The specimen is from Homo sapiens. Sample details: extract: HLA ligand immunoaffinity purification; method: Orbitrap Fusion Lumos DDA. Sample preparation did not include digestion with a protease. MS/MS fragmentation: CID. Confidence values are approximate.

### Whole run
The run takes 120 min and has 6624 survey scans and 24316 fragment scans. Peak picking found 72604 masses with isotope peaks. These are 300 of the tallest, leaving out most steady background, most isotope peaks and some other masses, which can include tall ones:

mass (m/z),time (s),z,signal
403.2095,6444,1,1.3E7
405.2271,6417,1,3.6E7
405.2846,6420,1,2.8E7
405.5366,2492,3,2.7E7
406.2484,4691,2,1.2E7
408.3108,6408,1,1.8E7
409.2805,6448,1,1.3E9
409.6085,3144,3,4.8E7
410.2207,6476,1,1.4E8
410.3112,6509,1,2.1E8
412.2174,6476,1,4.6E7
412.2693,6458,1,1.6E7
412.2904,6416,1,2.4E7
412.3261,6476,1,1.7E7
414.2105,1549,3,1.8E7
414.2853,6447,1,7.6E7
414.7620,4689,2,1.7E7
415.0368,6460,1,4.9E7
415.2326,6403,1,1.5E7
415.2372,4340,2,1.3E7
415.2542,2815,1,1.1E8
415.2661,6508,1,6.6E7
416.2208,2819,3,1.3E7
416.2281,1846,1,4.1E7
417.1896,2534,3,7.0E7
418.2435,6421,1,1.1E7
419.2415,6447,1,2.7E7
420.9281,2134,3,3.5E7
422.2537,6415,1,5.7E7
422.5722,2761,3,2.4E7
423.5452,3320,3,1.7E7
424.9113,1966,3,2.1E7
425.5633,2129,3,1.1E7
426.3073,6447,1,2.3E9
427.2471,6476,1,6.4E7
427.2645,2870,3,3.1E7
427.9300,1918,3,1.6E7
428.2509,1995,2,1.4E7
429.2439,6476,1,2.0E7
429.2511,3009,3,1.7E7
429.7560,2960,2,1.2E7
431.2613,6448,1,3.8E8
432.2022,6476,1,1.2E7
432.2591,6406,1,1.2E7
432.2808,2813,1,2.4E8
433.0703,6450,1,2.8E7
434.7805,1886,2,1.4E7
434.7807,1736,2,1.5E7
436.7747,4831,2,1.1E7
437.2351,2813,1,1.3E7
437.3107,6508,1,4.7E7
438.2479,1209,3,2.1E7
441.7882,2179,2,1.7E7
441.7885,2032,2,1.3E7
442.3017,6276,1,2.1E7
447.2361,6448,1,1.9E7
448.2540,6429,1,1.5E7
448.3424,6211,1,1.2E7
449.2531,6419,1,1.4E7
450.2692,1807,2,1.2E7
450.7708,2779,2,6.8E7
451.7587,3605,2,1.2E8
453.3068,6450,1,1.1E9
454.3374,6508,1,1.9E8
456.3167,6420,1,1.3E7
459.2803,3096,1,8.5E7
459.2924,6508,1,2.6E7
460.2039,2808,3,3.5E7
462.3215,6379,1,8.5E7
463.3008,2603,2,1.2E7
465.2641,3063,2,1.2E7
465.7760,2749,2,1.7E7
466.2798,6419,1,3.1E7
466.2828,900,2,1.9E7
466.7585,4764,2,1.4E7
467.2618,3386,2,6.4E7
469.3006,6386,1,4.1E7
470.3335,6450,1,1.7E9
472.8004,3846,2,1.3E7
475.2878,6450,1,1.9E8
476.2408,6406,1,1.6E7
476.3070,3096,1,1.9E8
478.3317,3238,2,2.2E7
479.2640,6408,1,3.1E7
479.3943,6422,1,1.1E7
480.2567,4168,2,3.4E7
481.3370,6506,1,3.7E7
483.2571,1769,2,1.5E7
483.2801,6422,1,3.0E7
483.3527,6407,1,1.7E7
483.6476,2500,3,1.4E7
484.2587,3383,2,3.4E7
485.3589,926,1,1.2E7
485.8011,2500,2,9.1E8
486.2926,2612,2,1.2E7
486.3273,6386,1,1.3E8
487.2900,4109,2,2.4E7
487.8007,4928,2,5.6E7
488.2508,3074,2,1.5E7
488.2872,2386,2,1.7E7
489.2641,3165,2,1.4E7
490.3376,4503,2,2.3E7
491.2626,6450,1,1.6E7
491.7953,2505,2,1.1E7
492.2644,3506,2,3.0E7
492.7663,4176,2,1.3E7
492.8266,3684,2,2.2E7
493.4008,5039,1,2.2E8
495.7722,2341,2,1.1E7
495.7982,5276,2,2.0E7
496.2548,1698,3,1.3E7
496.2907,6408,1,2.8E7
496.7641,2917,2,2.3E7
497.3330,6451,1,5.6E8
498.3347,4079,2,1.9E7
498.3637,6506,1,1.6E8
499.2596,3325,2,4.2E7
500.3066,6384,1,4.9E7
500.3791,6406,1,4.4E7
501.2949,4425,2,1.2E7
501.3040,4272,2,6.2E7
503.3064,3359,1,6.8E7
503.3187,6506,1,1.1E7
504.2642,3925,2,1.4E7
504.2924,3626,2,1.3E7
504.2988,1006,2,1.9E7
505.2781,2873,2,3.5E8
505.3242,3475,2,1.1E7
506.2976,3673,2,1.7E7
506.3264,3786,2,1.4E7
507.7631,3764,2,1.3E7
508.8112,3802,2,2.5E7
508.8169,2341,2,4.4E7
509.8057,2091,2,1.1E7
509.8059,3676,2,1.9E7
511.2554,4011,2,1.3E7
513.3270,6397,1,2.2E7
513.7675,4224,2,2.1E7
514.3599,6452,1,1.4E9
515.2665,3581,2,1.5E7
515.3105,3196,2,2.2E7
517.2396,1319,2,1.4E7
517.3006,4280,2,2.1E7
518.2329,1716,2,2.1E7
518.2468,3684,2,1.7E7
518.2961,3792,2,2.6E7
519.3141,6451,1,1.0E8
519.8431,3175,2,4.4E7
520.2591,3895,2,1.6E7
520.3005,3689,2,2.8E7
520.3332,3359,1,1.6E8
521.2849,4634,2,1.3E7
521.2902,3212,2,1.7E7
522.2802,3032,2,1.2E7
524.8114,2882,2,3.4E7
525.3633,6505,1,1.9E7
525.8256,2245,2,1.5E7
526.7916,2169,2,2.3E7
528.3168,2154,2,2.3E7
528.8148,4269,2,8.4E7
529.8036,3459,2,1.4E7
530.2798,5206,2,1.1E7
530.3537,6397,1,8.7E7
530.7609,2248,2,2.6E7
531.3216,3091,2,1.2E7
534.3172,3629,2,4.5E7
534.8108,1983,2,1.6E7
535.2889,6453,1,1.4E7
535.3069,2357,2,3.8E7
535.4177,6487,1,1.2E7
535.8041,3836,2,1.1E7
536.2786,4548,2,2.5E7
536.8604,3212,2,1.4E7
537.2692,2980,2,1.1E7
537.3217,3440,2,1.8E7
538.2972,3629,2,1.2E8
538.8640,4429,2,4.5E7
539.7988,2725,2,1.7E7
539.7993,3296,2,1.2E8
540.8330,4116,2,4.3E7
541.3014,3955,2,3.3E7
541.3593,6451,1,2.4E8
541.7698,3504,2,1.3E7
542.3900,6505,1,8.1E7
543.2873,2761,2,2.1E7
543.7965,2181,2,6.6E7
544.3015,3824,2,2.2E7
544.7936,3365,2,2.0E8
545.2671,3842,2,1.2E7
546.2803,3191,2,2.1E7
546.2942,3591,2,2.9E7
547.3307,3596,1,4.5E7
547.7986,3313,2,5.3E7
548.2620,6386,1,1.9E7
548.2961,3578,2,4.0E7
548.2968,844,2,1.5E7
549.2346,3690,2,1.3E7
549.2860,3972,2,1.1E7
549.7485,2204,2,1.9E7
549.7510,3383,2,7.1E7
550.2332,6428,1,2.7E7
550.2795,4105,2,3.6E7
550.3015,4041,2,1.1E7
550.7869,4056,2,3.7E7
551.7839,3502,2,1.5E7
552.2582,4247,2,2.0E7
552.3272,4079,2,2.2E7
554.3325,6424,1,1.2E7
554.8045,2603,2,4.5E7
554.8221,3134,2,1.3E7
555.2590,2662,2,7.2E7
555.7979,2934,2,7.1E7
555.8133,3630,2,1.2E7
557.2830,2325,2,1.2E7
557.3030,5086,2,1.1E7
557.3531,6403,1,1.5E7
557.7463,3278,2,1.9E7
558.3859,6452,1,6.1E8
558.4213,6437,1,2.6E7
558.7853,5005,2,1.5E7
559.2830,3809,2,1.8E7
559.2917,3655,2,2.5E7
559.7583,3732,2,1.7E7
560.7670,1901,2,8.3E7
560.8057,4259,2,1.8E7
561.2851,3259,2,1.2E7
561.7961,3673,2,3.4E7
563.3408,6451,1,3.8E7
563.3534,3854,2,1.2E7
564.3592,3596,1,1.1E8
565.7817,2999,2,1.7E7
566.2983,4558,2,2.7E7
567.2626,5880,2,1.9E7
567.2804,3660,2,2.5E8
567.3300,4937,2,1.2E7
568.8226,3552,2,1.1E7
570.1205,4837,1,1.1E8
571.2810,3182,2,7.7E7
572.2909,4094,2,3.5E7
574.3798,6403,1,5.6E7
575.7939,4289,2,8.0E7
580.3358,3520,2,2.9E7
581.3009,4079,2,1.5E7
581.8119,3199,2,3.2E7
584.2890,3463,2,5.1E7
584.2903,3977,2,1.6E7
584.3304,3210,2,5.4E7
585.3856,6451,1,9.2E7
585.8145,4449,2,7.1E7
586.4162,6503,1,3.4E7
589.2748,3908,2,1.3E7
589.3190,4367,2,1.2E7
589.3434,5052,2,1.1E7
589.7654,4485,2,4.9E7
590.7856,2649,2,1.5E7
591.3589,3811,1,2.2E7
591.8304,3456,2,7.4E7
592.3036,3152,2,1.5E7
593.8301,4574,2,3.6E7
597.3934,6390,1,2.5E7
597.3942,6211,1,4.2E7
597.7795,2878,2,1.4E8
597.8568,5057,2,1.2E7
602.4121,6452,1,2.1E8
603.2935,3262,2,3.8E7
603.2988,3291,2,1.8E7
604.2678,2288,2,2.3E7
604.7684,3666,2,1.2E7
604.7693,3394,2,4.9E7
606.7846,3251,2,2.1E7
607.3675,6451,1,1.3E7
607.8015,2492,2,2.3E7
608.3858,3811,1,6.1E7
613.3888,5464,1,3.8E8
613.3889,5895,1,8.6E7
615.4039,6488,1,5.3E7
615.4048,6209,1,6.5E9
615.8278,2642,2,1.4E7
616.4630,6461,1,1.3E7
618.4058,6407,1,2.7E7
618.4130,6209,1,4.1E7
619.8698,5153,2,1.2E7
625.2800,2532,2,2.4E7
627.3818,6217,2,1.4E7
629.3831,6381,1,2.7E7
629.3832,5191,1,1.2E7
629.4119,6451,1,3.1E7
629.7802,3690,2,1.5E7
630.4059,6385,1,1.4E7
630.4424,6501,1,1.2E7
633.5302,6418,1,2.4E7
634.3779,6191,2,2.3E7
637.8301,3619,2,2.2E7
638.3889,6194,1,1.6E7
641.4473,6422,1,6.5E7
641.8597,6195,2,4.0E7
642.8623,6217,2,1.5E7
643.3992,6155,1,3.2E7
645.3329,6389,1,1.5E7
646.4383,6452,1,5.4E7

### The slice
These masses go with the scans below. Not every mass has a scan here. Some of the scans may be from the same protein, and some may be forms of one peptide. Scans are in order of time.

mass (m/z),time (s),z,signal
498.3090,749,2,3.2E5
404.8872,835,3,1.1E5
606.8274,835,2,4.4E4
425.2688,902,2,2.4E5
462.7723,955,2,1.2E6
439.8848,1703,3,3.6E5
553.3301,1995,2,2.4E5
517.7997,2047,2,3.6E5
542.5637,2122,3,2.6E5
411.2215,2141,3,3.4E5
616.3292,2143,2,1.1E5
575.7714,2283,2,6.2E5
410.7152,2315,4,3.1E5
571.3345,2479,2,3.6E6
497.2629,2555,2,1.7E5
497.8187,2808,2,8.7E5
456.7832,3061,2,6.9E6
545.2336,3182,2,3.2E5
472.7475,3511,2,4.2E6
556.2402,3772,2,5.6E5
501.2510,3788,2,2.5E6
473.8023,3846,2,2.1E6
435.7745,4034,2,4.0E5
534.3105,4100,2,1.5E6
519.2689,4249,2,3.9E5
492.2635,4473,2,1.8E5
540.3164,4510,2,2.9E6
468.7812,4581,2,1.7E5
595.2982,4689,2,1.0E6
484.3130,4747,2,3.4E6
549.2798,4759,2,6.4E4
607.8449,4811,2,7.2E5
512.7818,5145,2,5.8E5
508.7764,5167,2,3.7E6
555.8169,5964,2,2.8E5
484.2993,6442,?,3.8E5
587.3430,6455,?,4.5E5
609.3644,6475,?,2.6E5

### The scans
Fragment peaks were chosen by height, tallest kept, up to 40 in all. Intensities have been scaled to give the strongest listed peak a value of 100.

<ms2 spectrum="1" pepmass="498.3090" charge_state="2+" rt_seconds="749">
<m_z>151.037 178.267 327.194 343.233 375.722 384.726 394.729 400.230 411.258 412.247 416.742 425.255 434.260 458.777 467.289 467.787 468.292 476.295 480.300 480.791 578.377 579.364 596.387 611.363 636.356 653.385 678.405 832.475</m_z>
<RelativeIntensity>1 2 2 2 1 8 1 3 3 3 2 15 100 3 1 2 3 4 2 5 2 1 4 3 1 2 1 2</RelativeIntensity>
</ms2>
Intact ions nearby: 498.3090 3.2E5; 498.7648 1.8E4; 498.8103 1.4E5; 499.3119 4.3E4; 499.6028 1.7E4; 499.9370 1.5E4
Putative peptide: ATARPRPVK
Match probability: 85%
Next best: n/a
From: tRNA-splicing endonuclease subunit Sen34 (TSEN34, Q9BSV6)
Fragment assignments: b6^2 (327.194) | y3 (343.233) | b7^2 (375.722) | b4 (400.230) | b8-NH3^2 (416.742) | b8^2 (425.255) | y5-NH3 (579.364) | y5 (596.387) | b6-NH3 (636.356) | b6 (653.385) | b8-NH3 (832.475)

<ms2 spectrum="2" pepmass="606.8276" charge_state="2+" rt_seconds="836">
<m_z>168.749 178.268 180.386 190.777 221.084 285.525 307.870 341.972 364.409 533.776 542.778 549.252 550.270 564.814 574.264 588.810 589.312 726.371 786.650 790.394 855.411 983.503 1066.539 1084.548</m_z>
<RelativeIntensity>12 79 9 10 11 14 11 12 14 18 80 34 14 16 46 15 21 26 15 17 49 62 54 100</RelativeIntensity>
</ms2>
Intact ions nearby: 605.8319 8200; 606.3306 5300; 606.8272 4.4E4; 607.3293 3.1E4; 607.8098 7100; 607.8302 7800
Putative peptide: KTKESSEYLK
Match probability: 99%
Next best: n/a
From: Clustered mitochondria protein homolog (CLUH, O75153)
Fragment assignments: b9^2 (533.776) | y9^2 (542.778) | y6 (726.371) | b7 (790.394) | y7 (855.411) | y8 (983.503) | b9 (1066.539) | y9 (1084.548)

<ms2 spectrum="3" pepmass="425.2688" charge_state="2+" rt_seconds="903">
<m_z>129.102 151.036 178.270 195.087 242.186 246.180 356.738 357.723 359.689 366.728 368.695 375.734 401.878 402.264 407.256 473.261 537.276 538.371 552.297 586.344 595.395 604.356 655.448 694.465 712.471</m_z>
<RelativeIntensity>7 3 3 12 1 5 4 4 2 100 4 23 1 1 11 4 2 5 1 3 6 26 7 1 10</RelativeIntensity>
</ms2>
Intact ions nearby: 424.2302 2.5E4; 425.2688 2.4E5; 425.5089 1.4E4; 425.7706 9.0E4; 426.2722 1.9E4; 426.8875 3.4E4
Putative peptide: HGPKALKV
Match probability: 98%
Next best: n/a
From: Clustered mitochondria protein homolog (CLUH, O75153)
Fragment assignments: b2 (195.087) | int(LK) (242.186) | y2 (246.180) | y7^2 (356.738) | b7-H2O^2 (357.723) | b7^2 (366.728) | b5-H2O (473.261) | int(PKALK) (538.371) | b6-H2O (586.344) | b6 (604.356) | y6 (655.448) | y7 (712.471)

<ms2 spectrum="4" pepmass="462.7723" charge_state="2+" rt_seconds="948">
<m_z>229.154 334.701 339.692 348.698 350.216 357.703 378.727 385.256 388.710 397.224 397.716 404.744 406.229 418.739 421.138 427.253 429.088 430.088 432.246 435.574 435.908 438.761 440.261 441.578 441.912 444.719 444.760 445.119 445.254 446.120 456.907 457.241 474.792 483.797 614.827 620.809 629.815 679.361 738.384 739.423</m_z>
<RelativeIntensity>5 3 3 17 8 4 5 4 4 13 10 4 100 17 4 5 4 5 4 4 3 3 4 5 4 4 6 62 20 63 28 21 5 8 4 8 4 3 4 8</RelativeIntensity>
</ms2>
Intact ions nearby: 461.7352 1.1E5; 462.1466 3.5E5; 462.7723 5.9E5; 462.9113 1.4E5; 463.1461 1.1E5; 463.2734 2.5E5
Putative peptide: APGSARRPL
Match probability: 99%
Next best: n/a
From: Lysosome-associated membrane glycoprotein 1 (LAMP1, P11279)
Fragment assignments: y2 (229.154) | b7-H2O^2 (339.692) | b7^2 (348.698) | y6^2 (350.216) | y7^2 (378.727) | y3 (385.256) | b8-NH3^2 (388.710) | b8^2 (397.224) | y8-NH3^2 (418.739) | y8^2 (427.253) | b7-NH3 (679.361) | y7-NH3 (739.423)

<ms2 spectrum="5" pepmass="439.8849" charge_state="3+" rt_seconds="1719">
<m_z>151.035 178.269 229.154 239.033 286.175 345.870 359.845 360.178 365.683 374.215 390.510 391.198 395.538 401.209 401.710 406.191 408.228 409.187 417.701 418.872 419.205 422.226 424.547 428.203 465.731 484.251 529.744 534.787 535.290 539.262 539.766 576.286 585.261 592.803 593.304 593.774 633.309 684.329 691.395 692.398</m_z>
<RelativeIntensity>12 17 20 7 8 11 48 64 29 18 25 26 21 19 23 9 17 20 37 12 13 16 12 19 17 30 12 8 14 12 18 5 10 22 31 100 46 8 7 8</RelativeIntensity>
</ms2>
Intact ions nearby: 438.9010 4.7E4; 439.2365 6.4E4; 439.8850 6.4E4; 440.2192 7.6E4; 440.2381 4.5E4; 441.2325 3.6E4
Putative peptide: none found

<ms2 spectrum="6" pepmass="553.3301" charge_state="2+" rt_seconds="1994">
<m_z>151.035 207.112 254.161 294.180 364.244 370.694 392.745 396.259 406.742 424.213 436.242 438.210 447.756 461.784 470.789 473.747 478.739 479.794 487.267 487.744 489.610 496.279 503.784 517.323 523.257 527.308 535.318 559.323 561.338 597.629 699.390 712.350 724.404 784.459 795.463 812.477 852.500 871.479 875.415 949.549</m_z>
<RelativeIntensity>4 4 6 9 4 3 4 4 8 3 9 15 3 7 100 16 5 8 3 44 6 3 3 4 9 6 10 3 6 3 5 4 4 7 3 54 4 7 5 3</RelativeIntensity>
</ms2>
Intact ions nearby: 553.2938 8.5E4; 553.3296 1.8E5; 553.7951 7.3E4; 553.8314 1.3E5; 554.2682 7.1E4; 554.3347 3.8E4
Putative peptide: RPKYPGIKF
Match probability: 99%
Next best: n/a
From: Mitogen-activated protein kinase 9 (MAPK9, P45984)
Fragment assignments: b2 (254.161) | y2 (294.180) | b3-H2O (364.244) | int(PGIK) (396.259) | b7^2 (406.742) | b8-H2O^2 (461.784) | b8^2 (470.789) | b4-H2O (527.308) | y5 (561.338) | b6 (699.390) | y6 (724.404) | b7 (812.477) | y7 (852.500) | y8 (949.549)

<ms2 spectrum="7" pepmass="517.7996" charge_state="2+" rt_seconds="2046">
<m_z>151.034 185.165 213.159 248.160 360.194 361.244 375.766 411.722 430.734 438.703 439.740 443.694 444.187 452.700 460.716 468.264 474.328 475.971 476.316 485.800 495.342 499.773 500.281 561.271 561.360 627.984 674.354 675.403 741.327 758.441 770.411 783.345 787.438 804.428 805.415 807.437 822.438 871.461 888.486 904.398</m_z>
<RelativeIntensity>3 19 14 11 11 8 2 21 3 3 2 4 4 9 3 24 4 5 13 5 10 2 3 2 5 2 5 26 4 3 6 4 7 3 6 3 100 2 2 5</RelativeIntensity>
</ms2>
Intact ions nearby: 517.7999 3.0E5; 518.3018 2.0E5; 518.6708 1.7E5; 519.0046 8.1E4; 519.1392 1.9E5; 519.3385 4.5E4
Putative peptide: VIM[Oxidation]NSLITK
Match probability: 99%
Next best: n/a
From: Putative monooxygenase p33MONOX (KIAA1191, Q96A73)
Fragment assignments: a2 (185.165) | b2 (213.159) | y2 (248.160) | b3 (360.194) | y3 (361.244) | y7^2 (411.722) | y8^2 (468.264) | y4 (474.328) | prec-CH4SO^2 (485.800) | b5 (561.271) | y5 (561.360) | b6 (674.354) | y6 (675.403) | y7-CH4SO (758.441) | b7-NH3 (770.411) | b7 (787.438) | y7-H2O (804.428) | y7-NH3 (805.415) | y7 (822.438) | b8-NH3 (871.461) | b8 (888.486)

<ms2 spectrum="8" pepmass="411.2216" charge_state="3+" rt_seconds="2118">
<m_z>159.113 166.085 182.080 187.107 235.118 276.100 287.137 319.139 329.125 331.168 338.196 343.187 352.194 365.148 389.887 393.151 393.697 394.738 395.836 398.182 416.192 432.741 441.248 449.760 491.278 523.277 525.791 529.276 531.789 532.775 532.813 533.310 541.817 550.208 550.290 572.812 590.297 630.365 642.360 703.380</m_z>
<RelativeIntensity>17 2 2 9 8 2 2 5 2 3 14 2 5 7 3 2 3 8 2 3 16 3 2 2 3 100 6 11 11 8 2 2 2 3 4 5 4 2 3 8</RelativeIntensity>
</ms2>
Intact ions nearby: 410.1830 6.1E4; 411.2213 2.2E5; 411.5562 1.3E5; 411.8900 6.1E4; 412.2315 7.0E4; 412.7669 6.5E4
Putative peptide: SVM[Oxidation]QKIIPHY
Match probability: 99%
Next best: n/a
From: Transmembrane protein 161B (TMEM161B, Q8NDZ6)
Fragment assignments: a2 (159.113) | y1 (182.080) | b2 (187.107) | int(PH) (235.118) | int(M[Oxidation]Q) (276.100) | b5-NH3^2 (287.137) | y2 (319.139) | b6-H2O^2 (343.187) | b6^2 (352.194) | prec-CH4SO^3 (389.887) | y3-H2O (398.182) | y3 (416.192) | y7-NH3^2 (441.248) | y7^2 (449.760) | y8-CH4SO^2 (491.278) | y8^2 (523.277) | b9^2 (525.791) | y4 (529.276) | y9^2 (572.812) | b5 (590.297) | y5 (642.360) | b6 (703.380)

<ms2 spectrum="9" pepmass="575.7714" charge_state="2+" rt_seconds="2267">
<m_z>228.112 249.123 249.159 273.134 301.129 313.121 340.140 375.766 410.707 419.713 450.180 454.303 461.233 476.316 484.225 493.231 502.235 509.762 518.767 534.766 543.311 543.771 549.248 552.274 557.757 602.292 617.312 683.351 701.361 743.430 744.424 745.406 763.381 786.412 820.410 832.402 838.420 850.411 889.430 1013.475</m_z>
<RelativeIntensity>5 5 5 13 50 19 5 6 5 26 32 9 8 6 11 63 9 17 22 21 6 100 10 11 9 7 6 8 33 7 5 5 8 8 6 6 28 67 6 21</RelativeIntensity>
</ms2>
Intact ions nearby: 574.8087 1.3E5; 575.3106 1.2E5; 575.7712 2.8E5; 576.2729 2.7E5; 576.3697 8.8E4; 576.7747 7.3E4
Putative peptide: HYSTLVHM[Oxidation]F
Match probability: 99%
Next best: n/a
From: Dynein axonemal heavy chain 11 (DNAH11, Q96DT5)
Fragment assignments: y2-CH4SO (249.123) | a2 (273.134) | b2 (301.129) | y2 (313.121) | b7-H2O^2 (410.707) | b7^2 (419.713) | y3 (450.180) | b8-H2O^2 (484.225) | b8^2 (493.231) | prec-CH4SO^2 (543.771) | y4 (549.248) | b5 (602.292) | b6-H2O (683.351) | b6 (701.361) | y6 (763.381) | y7-CH4SO (786.412) | b7-H2O (820.410) | y7-H2O (832.402) | b7 (838.420) | y7 (850.411) | y8 (1013.475)

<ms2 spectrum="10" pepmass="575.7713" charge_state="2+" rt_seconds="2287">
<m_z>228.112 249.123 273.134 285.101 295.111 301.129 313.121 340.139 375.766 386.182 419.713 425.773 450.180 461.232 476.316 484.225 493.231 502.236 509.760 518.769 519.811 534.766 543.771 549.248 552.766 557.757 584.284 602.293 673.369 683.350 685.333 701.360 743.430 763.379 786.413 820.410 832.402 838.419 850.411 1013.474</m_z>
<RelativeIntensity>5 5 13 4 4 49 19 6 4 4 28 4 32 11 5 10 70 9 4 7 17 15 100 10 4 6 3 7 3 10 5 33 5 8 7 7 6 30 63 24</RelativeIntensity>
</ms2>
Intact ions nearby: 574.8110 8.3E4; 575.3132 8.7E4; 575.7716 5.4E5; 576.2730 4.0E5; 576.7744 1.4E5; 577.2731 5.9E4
Same precursor as scan 9 and at about the same time. The peaks in common include that scan's b7^2, b8^2, y2, y3, y4, y6, y7 and y8.
Putative peptide: HYSTLVHM[Oxidation]F
Match probability: 99%
Next best: n/a
From: Dynein axonemal heavy chain 11 (DNAH11, Q96DT5)
Fragment assignments: y2-CH4SO (249.123) | a2 (273.134) | int(HM[Oxidation]) (285.101) | y2-H2O (295.111) | b2 (301.129) | y2 (313.121) | y3-CH4SO (386.182) | b7^2 (419.713) | y3 (450.180) | b8-H2O^2 (484.225) | b8^2 (493.231) | prec-CH4SO^2 (543.771) | y4 (549.248) | b5-H2O (584.284) | b5 (602.293) | a6 (673.369) | b6-H2O (683.350) | b6 (701.360) | y6 (763.379) | y7-CH4SO (786.413) | b7-H2O (820.410) | y7-H2O (832.402) | b7 (838.419) | y7 (850.411) | y8 (1013.474)

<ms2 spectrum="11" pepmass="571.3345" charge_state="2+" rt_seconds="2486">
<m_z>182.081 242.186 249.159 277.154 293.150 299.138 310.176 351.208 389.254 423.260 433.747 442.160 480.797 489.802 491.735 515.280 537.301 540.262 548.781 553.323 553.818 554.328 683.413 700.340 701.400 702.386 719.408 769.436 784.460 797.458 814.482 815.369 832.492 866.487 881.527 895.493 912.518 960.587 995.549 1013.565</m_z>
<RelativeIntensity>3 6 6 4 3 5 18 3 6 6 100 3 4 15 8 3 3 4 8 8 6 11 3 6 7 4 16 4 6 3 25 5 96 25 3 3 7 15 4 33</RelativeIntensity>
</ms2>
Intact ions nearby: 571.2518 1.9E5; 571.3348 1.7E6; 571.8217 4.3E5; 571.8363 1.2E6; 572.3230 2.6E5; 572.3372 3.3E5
Putative peptide: KTQTIFLKY
Match probability: 99%
Next best: n/a
From: Myoferlin (MYOF, Q9NZM1)
Fragment assignments: y1 (182.081) | int(LK) (242.186) | y4-NH3^2 (277.154) | y2-NH3 (293.150) | y2 (310.176) | int(FLK) (389.254) | y3 (423.260) | b8^2 (480.797) | b5-H2O (554.328) | y5 (683.413) | b6-H2O (701.400) | b6-NH3 (702.386) | b6 (719.408) | y6 (784.460) | b7-H2O (814.482) | b7 (832.492) | y7-NH3 (895.493) | y7 (912.518) | b8 (960.587) | y8-H2O (995.549) | y8 (1013.565)

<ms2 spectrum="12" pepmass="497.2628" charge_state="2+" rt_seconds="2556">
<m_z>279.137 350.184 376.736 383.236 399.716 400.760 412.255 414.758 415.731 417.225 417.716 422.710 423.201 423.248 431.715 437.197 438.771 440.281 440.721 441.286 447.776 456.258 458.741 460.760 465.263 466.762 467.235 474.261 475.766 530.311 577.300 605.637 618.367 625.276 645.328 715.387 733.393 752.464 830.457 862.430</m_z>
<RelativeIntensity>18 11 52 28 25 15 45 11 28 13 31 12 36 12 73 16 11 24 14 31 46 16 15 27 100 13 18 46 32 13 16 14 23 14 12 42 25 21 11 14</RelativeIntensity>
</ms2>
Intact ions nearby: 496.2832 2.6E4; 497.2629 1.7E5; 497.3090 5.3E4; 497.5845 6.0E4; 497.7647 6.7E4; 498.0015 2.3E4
Putative peptide: YPRLGQM[Oxidation]I
Match probability: 99%
Next best: n/a
From: Nck-associated protein 1 (NCKAP1, Q9Y2A7)
Fragment assignments: y2 (279.137) | y7^2 (415.731) | b3 (417.225) | b7-H2O^2 (422.710) | b7-NH3^2 (423.201) | b7^2 (431.715) | prec-CH4SO^2 (465.263) | b4 (530.311) | y5 (577.300) | b6 (715.387) | y6 (733.393) | y7 (830.457) | b7 (862.430)

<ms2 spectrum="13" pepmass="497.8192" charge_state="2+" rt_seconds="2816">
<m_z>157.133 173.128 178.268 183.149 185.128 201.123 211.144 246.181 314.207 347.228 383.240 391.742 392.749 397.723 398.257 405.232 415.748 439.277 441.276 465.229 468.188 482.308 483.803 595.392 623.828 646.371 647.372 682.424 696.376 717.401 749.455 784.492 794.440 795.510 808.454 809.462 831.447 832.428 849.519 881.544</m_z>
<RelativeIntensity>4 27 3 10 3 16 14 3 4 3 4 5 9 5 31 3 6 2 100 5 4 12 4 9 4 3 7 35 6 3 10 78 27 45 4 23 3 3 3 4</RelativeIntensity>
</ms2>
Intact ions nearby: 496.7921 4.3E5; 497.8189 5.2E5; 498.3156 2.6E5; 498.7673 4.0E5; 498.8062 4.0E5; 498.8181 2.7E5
Putative peptide: IPPIQVTKV
Match probability: 99%
Next best: n/a
From: Nuclear receptor corepressor 2 (NCOR2, Q9Y618)
Fragment assignments: a2 (183.149) | b2 (211.144) | y2 (246.181) | y3 (347.228) | y7^2 (392.749) | b8^2 (439.277) | y8^2 (441.276) | b7 (749.455) | y7 (784.492) | y8 (881.544)
Looks chimeric with: SILSIVHVK, 2+, precursor 498.32. Ions: b2 (201.123) | b3 (314.207) | y3 (383.240) | y4 (482.308) | y5 (595.392) | y6 (682.424) | y7 (795.510) | b8 (849.519)

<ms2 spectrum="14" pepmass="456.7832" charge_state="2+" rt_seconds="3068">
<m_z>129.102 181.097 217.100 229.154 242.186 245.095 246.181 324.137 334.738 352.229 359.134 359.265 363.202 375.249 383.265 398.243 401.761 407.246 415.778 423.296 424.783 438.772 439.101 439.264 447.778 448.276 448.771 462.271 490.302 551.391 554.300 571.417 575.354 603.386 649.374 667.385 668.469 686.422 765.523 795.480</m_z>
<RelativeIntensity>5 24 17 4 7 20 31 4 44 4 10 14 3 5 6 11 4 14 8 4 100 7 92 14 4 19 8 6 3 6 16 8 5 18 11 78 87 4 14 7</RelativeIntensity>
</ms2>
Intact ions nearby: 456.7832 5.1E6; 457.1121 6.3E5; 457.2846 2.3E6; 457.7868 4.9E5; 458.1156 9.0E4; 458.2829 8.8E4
Putative peptide: M[Oxidation]PPLVIKV
Match probability: 99%
Next best: n/a
From: Myoferlin (MYOF, Q9NZM1)
Fragment assignments: b2-CH4SO (181.097) | a2 (217.100) | y2-NH3 (229.154) | int(IK) (242.186) | b2 (245.095) | y2 (246.181) | b3-H2O (324.137) | y6^2 (334.738) | y3 (359.265) | y7^2 (383.265) | b7^2 (398.243) | int(PLVI) (423.296) | prec-CH4SO^2 (424.783) | prec-H2O^2 (447.778) | b5-CH4SO (490.302) | int(PLVIK) (551.391) | b5 (554.300) | y5 (571.417) | b6-CH4SO (603.386) | b6-H2O (649.374) | b6 (667.385) | y6 (668.469) | y7 (765.523) | b7 (795.480)

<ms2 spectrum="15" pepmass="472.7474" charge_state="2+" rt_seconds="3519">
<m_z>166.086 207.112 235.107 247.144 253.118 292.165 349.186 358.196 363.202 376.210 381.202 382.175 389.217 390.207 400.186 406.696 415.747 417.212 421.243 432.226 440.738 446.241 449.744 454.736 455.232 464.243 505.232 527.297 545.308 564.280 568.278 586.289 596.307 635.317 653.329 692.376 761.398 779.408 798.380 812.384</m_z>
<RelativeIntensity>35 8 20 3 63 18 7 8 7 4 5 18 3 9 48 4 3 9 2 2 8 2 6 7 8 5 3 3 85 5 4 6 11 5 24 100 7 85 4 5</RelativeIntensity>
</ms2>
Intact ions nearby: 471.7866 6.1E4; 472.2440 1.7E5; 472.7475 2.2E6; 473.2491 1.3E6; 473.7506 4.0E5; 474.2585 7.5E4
Putative peptide: KYGPVFSF
Match probability: 99%
Next best: n/a
From: Lanosterol 14-alpha demethylase (CYP51A1, Q16850)
Fragment assignments: y1 (166.086) | y2-H2O (235.107) | int(VF) (247.144) | y2 (253.118) | b2 (292.165) | b3 (349.186) | b7-H2O^2 (381.202) | y3-H2O (382.175) | b7^2 (390.207) | y3 (400.186) | int(YGPV) (417.212) | b4 (446.241) | b5-H2O (527.297) | b5 (545.308) | y5 (596.307) | y6-H2O (635.317) | y6 (653.329) | b6 (692.376) | b7-H2O (761.398) | b7 (779.408) | y7-H2O (798.380)

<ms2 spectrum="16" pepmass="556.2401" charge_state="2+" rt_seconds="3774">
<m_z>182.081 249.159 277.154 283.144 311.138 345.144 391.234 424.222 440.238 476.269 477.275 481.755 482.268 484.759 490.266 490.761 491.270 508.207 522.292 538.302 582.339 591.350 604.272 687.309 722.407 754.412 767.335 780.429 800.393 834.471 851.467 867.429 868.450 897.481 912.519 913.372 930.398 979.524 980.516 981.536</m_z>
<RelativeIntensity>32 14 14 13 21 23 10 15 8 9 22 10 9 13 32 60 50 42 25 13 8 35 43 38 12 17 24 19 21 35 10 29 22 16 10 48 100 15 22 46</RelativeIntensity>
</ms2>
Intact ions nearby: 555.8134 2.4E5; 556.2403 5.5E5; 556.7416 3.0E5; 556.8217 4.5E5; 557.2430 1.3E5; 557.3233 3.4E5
Putative peptide: AVFDGNYYY
Match probability: 90%
Next best: n/a
From: Myoferlin (MYOF, Q9NZM1)
Fragment assignments: y1 (182.081) | y2 (345.144) | y3 (508.207) | b6 (604.272) | b7 (767.335) | b8-NH3 (913.372) | b8 (930.398)
Looks chimeric with: KYVTVYNLI, 2+, precursor 556.82. Ions: b3 (391.234) | y4 (522.292) | b5 (591.350) | y6 (722.407) | b6 (754.412) | b7 (868.450) | b8 (981.536)

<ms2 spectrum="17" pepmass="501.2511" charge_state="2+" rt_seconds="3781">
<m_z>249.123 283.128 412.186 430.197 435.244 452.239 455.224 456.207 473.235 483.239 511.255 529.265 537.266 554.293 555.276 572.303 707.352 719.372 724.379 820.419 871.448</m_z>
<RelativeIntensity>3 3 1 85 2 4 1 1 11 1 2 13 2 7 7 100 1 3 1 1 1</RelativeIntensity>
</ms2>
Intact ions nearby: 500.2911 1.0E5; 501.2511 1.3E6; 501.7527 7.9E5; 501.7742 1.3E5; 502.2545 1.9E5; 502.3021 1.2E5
Putative peptide: GTSNLVFTY
Match probability: 99%
Next best: n/a
From: Fos-related antigen 2 (FOSL2, P15408)
Fragment assignments: int(FT) (249.123) | y2 (283.128) | y3-H2O (412.186) | y3 (430.197) | b5-H2O (455.224) | b5-NH3 (456.207) | b5 (473.235) | y4-H2O (511.255) | y4 (529.265) | b6-H2O (554.293) | b6-NH3 (555.276) | b6 (572.303) | b7 (719.372) | b8 (820.419)

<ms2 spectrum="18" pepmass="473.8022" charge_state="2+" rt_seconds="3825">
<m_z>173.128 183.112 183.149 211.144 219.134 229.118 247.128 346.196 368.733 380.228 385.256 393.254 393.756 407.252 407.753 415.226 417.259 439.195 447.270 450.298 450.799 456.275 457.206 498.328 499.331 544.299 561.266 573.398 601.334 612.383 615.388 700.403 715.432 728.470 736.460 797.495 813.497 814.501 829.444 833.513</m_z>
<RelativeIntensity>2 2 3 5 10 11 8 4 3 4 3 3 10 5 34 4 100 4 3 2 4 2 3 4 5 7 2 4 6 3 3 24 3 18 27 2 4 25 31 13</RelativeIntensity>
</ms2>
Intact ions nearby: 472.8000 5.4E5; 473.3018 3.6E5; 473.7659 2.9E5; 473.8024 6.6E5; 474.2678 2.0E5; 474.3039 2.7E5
Putative peptide: LPYKLISL
Match probability: 99%
Next best: n/a
From: Myoferlin (MYOF, Q9NZM1)
Fragment assignments: a2 (183.149) | b2 (211.144) | y2 (219.134) | y6^2 (368.733) | y7^2 (417.259) | y5 (573.398) | b5 (615.388) | b6 (728.470) | y6 (736.460) | b7-H2O (797.495) | y7 (833.513)
Looks chimeric with: LPYQVVEV, 2+, precursor 473.77. Ions: y2 (247.128) | y3 (346.196) | b5 (601.334) | b6 (700.403) | b7 (829.444)

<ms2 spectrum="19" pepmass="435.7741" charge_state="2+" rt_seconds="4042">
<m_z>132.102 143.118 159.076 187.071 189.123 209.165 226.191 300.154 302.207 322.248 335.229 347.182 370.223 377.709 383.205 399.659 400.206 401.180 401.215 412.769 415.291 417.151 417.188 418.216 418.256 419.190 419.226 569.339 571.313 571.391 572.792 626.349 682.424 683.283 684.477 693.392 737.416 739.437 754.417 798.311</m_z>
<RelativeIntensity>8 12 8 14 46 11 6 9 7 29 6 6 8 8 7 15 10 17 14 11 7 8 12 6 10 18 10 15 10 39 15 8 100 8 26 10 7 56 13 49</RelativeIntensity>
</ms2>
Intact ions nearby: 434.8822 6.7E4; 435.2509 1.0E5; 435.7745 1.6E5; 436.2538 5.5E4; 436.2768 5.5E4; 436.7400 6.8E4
Putative peptide: DAIRILGI
Match probability: 98%
Next best: n/a
From: Protein PALS2 (PALS2, Q9NZW5)
Fragment assignments: y1 (132.102) | a2 (159.076) | b2 (187.071) | y2 (189.123) | b3 (300.154) | y3 (302.207) | b7^2 (370.223) | y4 (415.291) | b5 (569.339) | y5 (571.391) | b6 (682.424) | y6 (684.477)

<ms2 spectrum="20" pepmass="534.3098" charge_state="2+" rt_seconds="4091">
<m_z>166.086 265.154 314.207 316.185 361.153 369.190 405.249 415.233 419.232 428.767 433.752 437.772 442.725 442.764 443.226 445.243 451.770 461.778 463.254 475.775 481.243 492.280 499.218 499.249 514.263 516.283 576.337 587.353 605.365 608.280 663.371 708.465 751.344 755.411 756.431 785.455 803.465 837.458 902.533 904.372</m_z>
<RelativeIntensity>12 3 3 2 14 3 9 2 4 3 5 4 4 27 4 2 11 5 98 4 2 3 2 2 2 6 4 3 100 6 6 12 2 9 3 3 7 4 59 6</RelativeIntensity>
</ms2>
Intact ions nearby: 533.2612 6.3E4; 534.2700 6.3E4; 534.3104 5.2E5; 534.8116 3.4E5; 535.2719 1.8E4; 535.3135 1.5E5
Putative peptide: KYLSIPTVF
Match probability: 99%
Next best: n/a
From: UDP-glucuronosyltransferase 1A3 (UGT1A3, P35503)
Fragment assignments: y1 (166.086) | y2 (265.154) | int(LSI) (314.207) | b3 (405.249) | b8-H2O^2 (442.764) | y4-H2O (445.243) | b8^2 (451.770) | y4 (463.254) | b4 (492.280) | y5 (576.337) | b5-H2O (587.353) | b5 (605.365) | y6 (663.371) | b7-H2O (785.455) | b7 (803.465) | b8 (902.533)

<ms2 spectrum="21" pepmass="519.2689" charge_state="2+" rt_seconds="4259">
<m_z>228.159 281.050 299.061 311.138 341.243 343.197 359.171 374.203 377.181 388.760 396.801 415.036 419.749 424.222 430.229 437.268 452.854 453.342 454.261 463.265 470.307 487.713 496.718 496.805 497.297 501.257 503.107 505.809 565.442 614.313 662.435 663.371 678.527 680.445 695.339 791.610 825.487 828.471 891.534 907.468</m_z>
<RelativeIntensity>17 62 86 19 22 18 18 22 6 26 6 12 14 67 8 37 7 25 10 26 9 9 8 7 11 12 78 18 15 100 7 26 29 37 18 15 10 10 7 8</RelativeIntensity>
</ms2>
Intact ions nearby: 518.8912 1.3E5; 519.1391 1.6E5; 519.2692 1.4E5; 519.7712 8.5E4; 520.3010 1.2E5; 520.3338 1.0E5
Putative peptide: FYLPSSPNL
Match probability: 99%
Next best: n/a
From: Nonsense-mediated mRNA decay factor SMG5 (SMG5, Q9UPR3)
Fragment assignments: b2 (311.138) | y3 (343.197) | b3 (424.222) | y4 (430.229) | y6 (614.313) | b6 (695.339)

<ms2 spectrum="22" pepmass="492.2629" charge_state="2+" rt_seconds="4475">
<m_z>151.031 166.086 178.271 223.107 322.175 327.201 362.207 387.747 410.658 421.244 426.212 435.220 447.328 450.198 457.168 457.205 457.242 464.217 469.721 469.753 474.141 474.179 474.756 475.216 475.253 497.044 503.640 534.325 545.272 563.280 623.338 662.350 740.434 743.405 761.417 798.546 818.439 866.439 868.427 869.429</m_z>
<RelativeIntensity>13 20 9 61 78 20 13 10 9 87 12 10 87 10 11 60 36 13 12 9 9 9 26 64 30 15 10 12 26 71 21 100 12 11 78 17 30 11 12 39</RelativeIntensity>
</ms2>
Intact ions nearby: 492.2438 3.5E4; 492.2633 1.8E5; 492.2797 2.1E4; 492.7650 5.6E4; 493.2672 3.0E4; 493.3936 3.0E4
Putative peptide: NYATIVVGF
Match probability: 99%
Next best: n/a
From: von Willebrand factor A domain-containing protein 8 (VWA8, A3KMH1)
Fragment assignments: y1 (166.086) | y2 (223.107) | y3 (322.175) | y4 (421.244) | b4 (450.198) | y5 (534.325) | b5-H2O (545.272) | b5 (563.280) | b6 (662.350) | b7-H2O (743.405) | b7 (761.417) | b8 (818.439)

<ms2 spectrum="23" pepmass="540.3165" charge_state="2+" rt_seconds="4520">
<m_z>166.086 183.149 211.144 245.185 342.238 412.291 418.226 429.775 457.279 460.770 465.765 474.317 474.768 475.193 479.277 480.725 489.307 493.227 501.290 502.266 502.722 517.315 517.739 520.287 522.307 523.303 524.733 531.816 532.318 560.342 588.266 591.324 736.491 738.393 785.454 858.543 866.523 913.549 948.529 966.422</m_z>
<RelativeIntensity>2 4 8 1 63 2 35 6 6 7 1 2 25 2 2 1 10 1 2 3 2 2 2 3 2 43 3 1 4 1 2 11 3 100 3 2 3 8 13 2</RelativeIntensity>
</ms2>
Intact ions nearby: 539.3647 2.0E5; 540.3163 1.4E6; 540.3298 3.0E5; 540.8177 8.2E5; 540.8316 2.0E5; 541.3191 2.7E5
Putative peptide: RYSIAFPLL
Match probability: 99%
Next best: n/a
From: Nck-associated protein 1 (NCKAP1, Q9Y2A7)
Fragment assignments: int(PL-CO) (183.149) | int(PL) (211.144) | y2 (245.185) | y3 (342.238) | b7^2 (418.226) | b8-H2O^2 (465.765) | b8^2 (474.768) | y4 (489.307) | b4 (520.287) | y5 (560.342) | b5 (591.324) | b6 (738.393) | b8 (948.529)
Looks chimeric with: GYPALGLLKF, 2+, precursor 539.82. Ions: y1 (166.086) | b5 (502.266) | b8 (785.454) | y8 (858.543) | b9 (913.549)

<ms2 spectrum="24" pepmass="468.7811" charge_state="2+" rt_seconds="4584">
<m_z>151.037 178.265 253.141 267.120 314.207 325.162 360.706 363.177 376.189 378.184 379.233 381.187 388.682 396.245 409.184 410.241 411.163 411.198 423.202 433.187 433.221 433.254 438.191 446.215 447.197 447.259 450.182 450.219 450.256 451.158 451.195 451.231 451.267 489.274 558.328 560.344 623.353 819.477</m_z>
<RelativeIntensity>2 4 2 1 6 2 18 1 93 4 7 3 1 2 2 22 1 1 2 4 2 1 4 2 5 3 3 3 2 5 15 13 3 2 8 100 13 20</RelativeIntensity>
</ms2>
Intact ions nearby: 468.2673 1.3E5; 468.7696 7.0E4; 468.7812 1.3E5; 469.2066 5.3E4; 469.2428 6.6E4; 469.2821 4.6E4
Putative peptide: LPPAPFPVV
Match probability: 90%
Next best: n/a
From: Vacuolar protein sorting-associated protein 37C (VPS37C, A5D8V6)
Fragment assignments: y3 (314.207) | b4 (379.233) | y5 (558.328) | b6 (623.353) | b8 (819.477)

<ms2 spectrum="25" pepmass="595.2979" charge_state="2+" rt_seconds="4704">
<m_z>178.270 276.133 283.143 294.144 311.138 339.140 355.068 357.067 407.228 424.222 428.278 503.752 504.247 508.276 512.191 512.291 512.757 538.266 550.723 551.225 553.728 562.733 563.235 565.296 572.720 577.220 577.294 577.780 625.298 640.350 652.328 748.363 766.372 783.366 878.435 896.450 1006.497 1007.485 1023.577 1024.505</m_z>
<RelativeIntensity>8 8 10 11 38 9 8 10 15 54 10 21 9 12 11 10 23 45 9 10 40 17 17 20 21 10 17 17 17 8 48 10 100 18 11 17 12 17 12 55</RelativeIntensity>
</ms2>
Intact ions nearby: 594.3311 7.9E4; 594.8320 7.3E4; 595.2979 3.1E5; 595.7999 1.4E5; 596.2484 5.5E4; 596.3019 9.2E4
Putative peptide: FYINSGTLQF
Match probability: 99%
Next best: n/a
From: Ubinuclein-1 (UBN1, Q9NPG3)
Fragment assignments: y2-H2O (276.133) | a2 (283.143) | y2 (294.144) | b2 (311.138) | y3 (407.228) | b3 (424.222) | y4 (508.276) | b4 (538.266) | y5 (565.296) | b5 (625.298) | y6 (652.328) | y7-H2O (748.363) | y7 (766.372) | b7 (783.366) | b8-H2O (878.435) | b8 (896.450) | b9-H2O (1006.497) | b9-NH3 (1007.485) | b9 (1024.505)

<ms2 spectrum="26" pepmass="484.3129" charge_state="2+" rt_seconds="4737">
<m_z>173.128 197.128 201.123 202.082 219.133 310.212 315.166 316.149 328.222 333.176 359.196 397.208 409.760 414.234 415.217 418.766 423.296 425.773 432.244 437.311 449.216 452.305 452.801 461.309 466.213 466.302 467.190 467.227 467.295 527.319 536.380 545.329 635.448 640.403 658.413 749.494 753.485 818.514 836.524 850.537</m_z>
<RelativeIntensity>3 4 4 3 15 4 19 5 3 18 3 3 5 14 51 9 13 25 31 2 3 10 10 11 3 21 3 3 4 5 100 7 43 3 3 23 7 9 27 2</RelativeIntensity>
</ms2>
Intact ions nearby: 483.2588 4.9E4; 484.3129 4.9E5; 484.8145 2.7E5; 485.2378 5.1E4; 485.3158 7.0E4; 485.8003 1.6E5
Putative peptide: VPLIIVNSI
Match probability: 99%
Next best: n/a
From: Immediate early response 3-interacting protein 1 (IER3IP1, Q9Y5U9)
Fragment assignments: b2 (197.128) | y2-H2O (201.123) | int(NS) (202.082) | y2 (219.133) | b3 (310.212) | y3-H2O (315.166) | y3-NH3 (316.149) | y3 (333.176) | y4-H2O (414.234) | y4-NH3 (415.217) | b4 (423.296) | y4 (432.244) | int(PLII) (437.311) | y5-H2O (527.319) | b5 (536.380) | y5 (545.329) | b6 (635.448) | y6-H2O (640.403) | y6 (658.413) | b7 (749.494) | y7-H2O (753.485) | b8-H2O (818.514) | b8 (836.524) | y8-H2O (850.537)

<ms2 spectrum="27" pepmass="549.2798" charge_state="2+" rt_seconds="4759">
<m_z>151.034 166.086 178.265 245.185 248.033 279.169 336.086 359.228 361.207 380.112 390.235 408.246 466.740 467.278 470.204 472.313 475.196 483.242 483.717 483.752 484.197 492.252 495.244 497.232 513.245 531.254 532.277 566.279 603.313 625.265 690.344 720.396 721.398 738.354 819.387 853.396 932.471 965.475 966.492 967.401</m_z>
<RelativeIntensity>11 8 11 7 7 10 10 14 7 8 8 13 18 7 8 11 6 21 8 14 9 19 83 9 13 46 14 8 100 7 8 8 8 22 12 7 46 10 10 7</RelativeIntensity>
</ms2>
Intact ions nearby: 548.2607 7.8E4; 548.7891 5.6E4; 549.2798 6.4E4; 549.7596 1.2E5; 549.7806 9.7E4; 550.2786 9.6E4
Putative peptide: PYASLASELF
Match probability: 99%
Next best: n/a
From: UDP-glucuronosyltransferase 1A3 (UGT1A3, P35503) (or a close relative)
Fragment assignments: y1 (166.086) | y2 (279.169) | y4 (495.244) | b5 (532.277) | y5 (566.279) | b6 (603.313) | b7 (690.344) | b8 (819.387) | b9 (932.471)

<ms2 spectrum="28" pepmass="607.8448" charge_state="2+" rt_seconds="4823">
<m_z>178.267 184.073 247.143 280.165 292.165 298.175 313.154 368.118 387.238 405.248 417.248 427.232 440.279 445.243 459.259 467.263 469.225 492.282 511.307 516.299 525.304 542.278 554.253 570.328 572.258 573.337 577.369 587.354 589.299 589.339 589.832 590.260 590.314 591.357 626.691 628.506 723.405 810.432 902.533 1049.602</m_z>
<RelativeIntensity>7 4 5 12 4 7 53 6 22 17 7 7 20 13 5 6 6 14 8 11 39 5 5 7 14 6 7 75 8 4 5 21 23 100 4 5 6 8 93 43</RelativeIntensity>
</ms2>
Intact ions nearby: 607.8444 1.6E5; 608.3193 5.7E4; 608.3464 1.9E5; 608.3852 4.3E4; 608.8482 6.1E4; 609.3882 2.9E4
Against scan 20, this peptide measures about 147.07 Da heavier. Recurring here: that scan's b3, b4 and b8. Moved by the same mass, divided by the ion's charge: scan 20's b8^2 to 525.304 (b9^2 here), y1 to 313.154 (y2 here), y5 to 723.405 (y6 here), y6 to 810.432 (y7 here).
Putative peptide: KYLSIPTVFF
Match probability: 99%
Next best: n/a
From: UDP-glucuronosyltransferase 1A3 (UGT1A3, P35503)
Fragment assignments: int(VF) (247.143) | int(SIP-H2O) (280.165) | b2 (292.165) | int(SIP) (298.175) | y2 (313.154) | b3-H2O (387.238) | b3 (405.248) | int(PTVF) (445.243) | b4 (492.282) | b9-H2O^2 (516.299) | b9^2 (525.304) | b5-H2O (587.354) | y6 (723.405) | y7 (810.432) | b8 (902.533) | b9 (1049.602)

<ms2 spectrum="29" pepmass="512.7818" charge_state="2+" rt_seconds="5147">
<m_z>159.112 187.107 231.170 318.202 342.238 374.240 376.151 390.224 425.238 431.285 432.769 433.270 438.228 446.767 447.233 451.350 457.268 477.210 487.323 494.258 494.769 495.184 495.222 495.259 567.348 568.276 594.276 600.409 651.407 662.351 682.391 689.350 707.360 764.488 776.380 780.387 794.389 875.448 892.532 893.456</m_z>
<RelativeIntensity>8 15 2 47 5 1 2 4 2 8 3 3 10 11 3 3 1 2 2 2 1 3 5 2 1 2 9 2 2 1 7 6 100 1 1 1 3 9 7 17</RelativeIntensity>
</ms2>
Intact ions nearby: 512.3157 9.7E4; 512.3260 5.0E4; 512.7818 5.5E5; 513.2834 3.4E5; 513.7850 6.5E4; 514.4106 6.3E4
Putative peptide: TYEVTLSVI
Match probability: 70%
Next best: TTYDLLSVI (prob. 10%); TYTDLLSVI (prob. 5%)
The fragments do not clearly separate these candidates.
From: Cadherin-23 (CDH23, Q9H251), if the peptide is right
Fragment assignments (first sequence): int(SV-CO) (159.112) | int(SV) (187.107) | y2 (231.170) | y3 (318.202) | b3-H2O (376.151) | y4 (431.285) | b5 (594.276) | b6-H2O (689.350) | b6 (707.360) | b7-H2O (776.380) | b7 (794.389) | b8-H2O (875.448) | b8 (893.456)
Looks chimeric with: VPIFPQPLI, 2+, precursor 512.32. Ions: y3 (342.238) | y5 (567.348) | b6 (682.391) | b8 (892.532)

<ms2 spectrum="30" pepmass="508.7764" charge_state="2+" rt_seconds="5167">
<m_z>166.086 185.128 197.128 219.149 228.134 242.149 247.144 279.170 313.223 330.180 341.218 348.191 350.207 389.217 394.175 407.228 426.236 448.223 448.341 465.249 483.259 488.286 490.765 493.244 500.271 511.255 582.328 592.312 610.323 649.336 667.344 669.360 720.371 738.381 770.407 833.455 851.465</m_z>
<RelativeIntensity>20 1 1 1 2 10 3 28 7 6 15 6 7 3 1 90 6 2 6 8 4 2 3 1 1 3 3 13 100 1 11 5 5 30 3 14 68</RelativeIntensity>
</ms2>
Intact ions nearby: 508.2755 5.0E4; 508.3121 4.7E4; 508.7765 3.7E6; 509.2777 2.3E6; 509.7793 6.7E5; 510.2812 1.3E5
Putative peptide: VFTYVGALF
Match probability: 99%
Next best: n/a
From: Reticulon-4 (RTN4, Q9NQC3)
Fragment assignments: y1 (166.086) | int(AL) (185.128) | a2 (219.149) | int(VGA) (228.134) | int(GAL) (242.149) | b2 (247.144) | y2 (279.170) | b3-H2O (330.180) | int(VGAL) (341.218) | b3 (348.191) | y3 (350.207) | y4-H2O (389.217) | y4 (407.228) | a4 (483.259) | b4-H2O (493.244) | b4 (511.255) | a5 (582.328) | b5-H2O (592.312) | b5 (610.323) | b6-H2O (649.336) | b6 (667.344) | y6 (669.360) | b7-H2O (720.371) | b7 (738.381) | y7 (770.407) | b8-H2O (833.455) | b8 (851.465)

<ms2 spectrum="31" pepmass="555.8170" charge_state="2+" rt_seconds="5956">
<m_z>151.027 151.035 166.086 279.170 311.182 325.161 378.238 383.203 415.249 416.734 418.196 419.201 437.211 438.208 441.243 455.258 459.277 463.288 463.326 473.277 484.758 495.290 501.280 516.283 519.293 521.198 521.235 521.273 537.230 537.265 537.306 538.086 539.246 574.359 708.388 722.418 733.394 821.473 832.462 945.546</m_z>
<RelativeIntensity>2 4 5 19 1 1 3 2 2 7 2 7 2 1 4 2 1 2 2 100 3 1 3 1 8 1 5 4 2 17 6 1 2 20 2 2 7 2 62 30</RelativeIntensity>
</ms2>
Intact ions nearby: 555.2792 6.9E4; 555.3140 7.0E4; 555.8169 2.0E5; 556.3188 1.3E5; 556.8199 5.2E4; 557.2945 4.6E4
Putative peptide: M[Oxidation]YIIPVVLF
Match probability: 99%
Next best: n/a
From: ER membrane protein complex subunit 10 (EMC10, Q5UCC4)
Fragment assignments: y1 (166.086) | y2 (279.170) | y3 (378.238) | b4-CH4SO (473.277) | y5 (574.359) | b6 (733.394) | b7 (832.462) | b8 (945.546)

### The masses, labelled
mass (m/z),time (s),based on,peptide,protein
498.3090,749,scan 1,ATARPRPVK,TSEN34
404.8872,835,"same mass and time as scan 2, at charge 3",KTKESSEYLK,CLUH
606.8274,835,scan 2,KTKESSEYLK,CLUH
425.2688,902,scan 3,HGPKALKV,CLUH
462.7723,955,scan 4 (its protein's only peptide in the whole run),APGSARRPL,LAMP1 (rests on one peptide)
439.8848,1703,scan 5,unassigned,-
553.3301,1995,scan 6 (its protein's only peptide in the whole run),RPKYPGIKF,MAPK9 (rests on one peptide)
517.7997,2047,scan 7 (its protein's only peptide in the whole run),VIM[Oxidation]NSLITK,KIAA1191 (rests on one peptide)
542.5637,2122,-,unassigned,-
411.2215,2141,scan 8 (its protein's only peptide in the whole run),SVM[Oxidation]QKIIPHY,TMEM161B (rests on one peptide)
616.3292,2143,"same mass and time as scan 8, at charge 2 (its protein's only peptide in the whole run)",SVM[Oxidation]QKIIPHY,TMEM161B (rests on one peptide)
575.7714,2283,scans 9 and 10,HYSTLVHM[Oxidation]F,DNAH11
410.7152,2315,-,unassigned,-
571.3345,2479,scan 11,KTQTIFLKY,MYOF
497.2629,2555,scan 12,YPRLGQM[Oxidation]I,NCKAP1
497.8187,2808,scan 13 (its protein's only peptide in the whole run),IPPIQVTKV,NCOR2 (rests on one peptide)
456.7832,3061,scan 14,M[Oxidation]PPLVIKV,MYOF
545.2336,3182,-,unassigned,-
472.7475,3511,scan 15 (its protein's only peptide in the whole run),KYGPVFSF,CYP51A1 (rests on one peptide)
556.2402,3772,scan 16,AVFDGNYYY,MYOF
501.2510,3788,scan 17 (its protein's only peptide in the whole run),GTSNLVFTY,FOSL2 (rests on one peptide)
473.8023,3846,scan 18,LPYKLISL,MYOF
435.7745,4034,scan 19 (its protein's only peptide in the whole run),DAIRILGI,PALS2 (rests on one peptide)
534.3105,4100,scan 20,KYLSIPTVF,UGT1A3
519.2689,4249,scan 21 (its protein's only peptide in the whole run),FYLPSSPNL,SMG5 (rests on one peptide)
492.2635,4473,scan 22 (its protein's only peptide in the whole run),NYATIVVGF,VWA8 (rests on one peptide)
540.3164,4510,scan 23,RYSIAFPLL,NCKAP1
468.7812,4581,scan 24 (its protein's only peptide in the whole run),LPPAPFPVV,VPS37C (rests on one peptide)
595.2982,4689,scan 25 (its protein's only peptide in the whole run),FYINSGTLQF,UBN1 (rests on one peptide)
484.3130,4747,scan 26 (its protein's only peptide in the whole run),VPLIIVNSI,IER3IP1 (rests on one peptide)
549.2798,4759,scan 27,PYASLASELF,UGT1A3 (or a close relative)
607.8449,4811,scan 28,KYLSIPTVFF,UGT1A3
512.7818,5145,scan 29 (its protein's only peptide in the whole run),TYEVTLSVI (uncertain),"CDH23, if the peptide is right (rests on one peptide)"
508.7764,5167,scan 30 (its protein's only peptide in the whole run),VFTYVGALF,RTN4 (rests on one peptide)
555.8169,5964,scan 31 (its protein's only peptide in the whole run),M[Oxidation]YIIPVVLF,EMC10 (rests on one peptide)
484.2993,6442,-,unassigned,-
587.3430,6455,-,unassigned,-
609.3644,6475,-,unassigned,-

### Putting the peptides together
- Scans 2 and 3: 2 peptides of Clustered mitochondria protein homolog (CLUH, O75153). These scans cover residues 1138-1145 and 1186-1195 of its 1309 residues.
- Scans 11, 14, 16 and 18: 4 peptides of Myoferlin (MYOF, Q9NZM1). These scans cover residues 99-106, 622-630, 812-820 and 1370-1377 of its 2061 residues.
- Scans 12 and 23: 2 peptides of Nck-associated protein 1 (NCKAP1, Q9Y2A7). These scans cover residues 175-182 and 564-572 of its 1128 residues.
- Scans 20, 27 and 28: 3 peptides of UDP-glucuronosyltransferase 1A3 (UGT1A3, P35503). These scans cover residues 163-172 and 230-239 of its 534 residues. 1 of the peptides could also come from a close relative.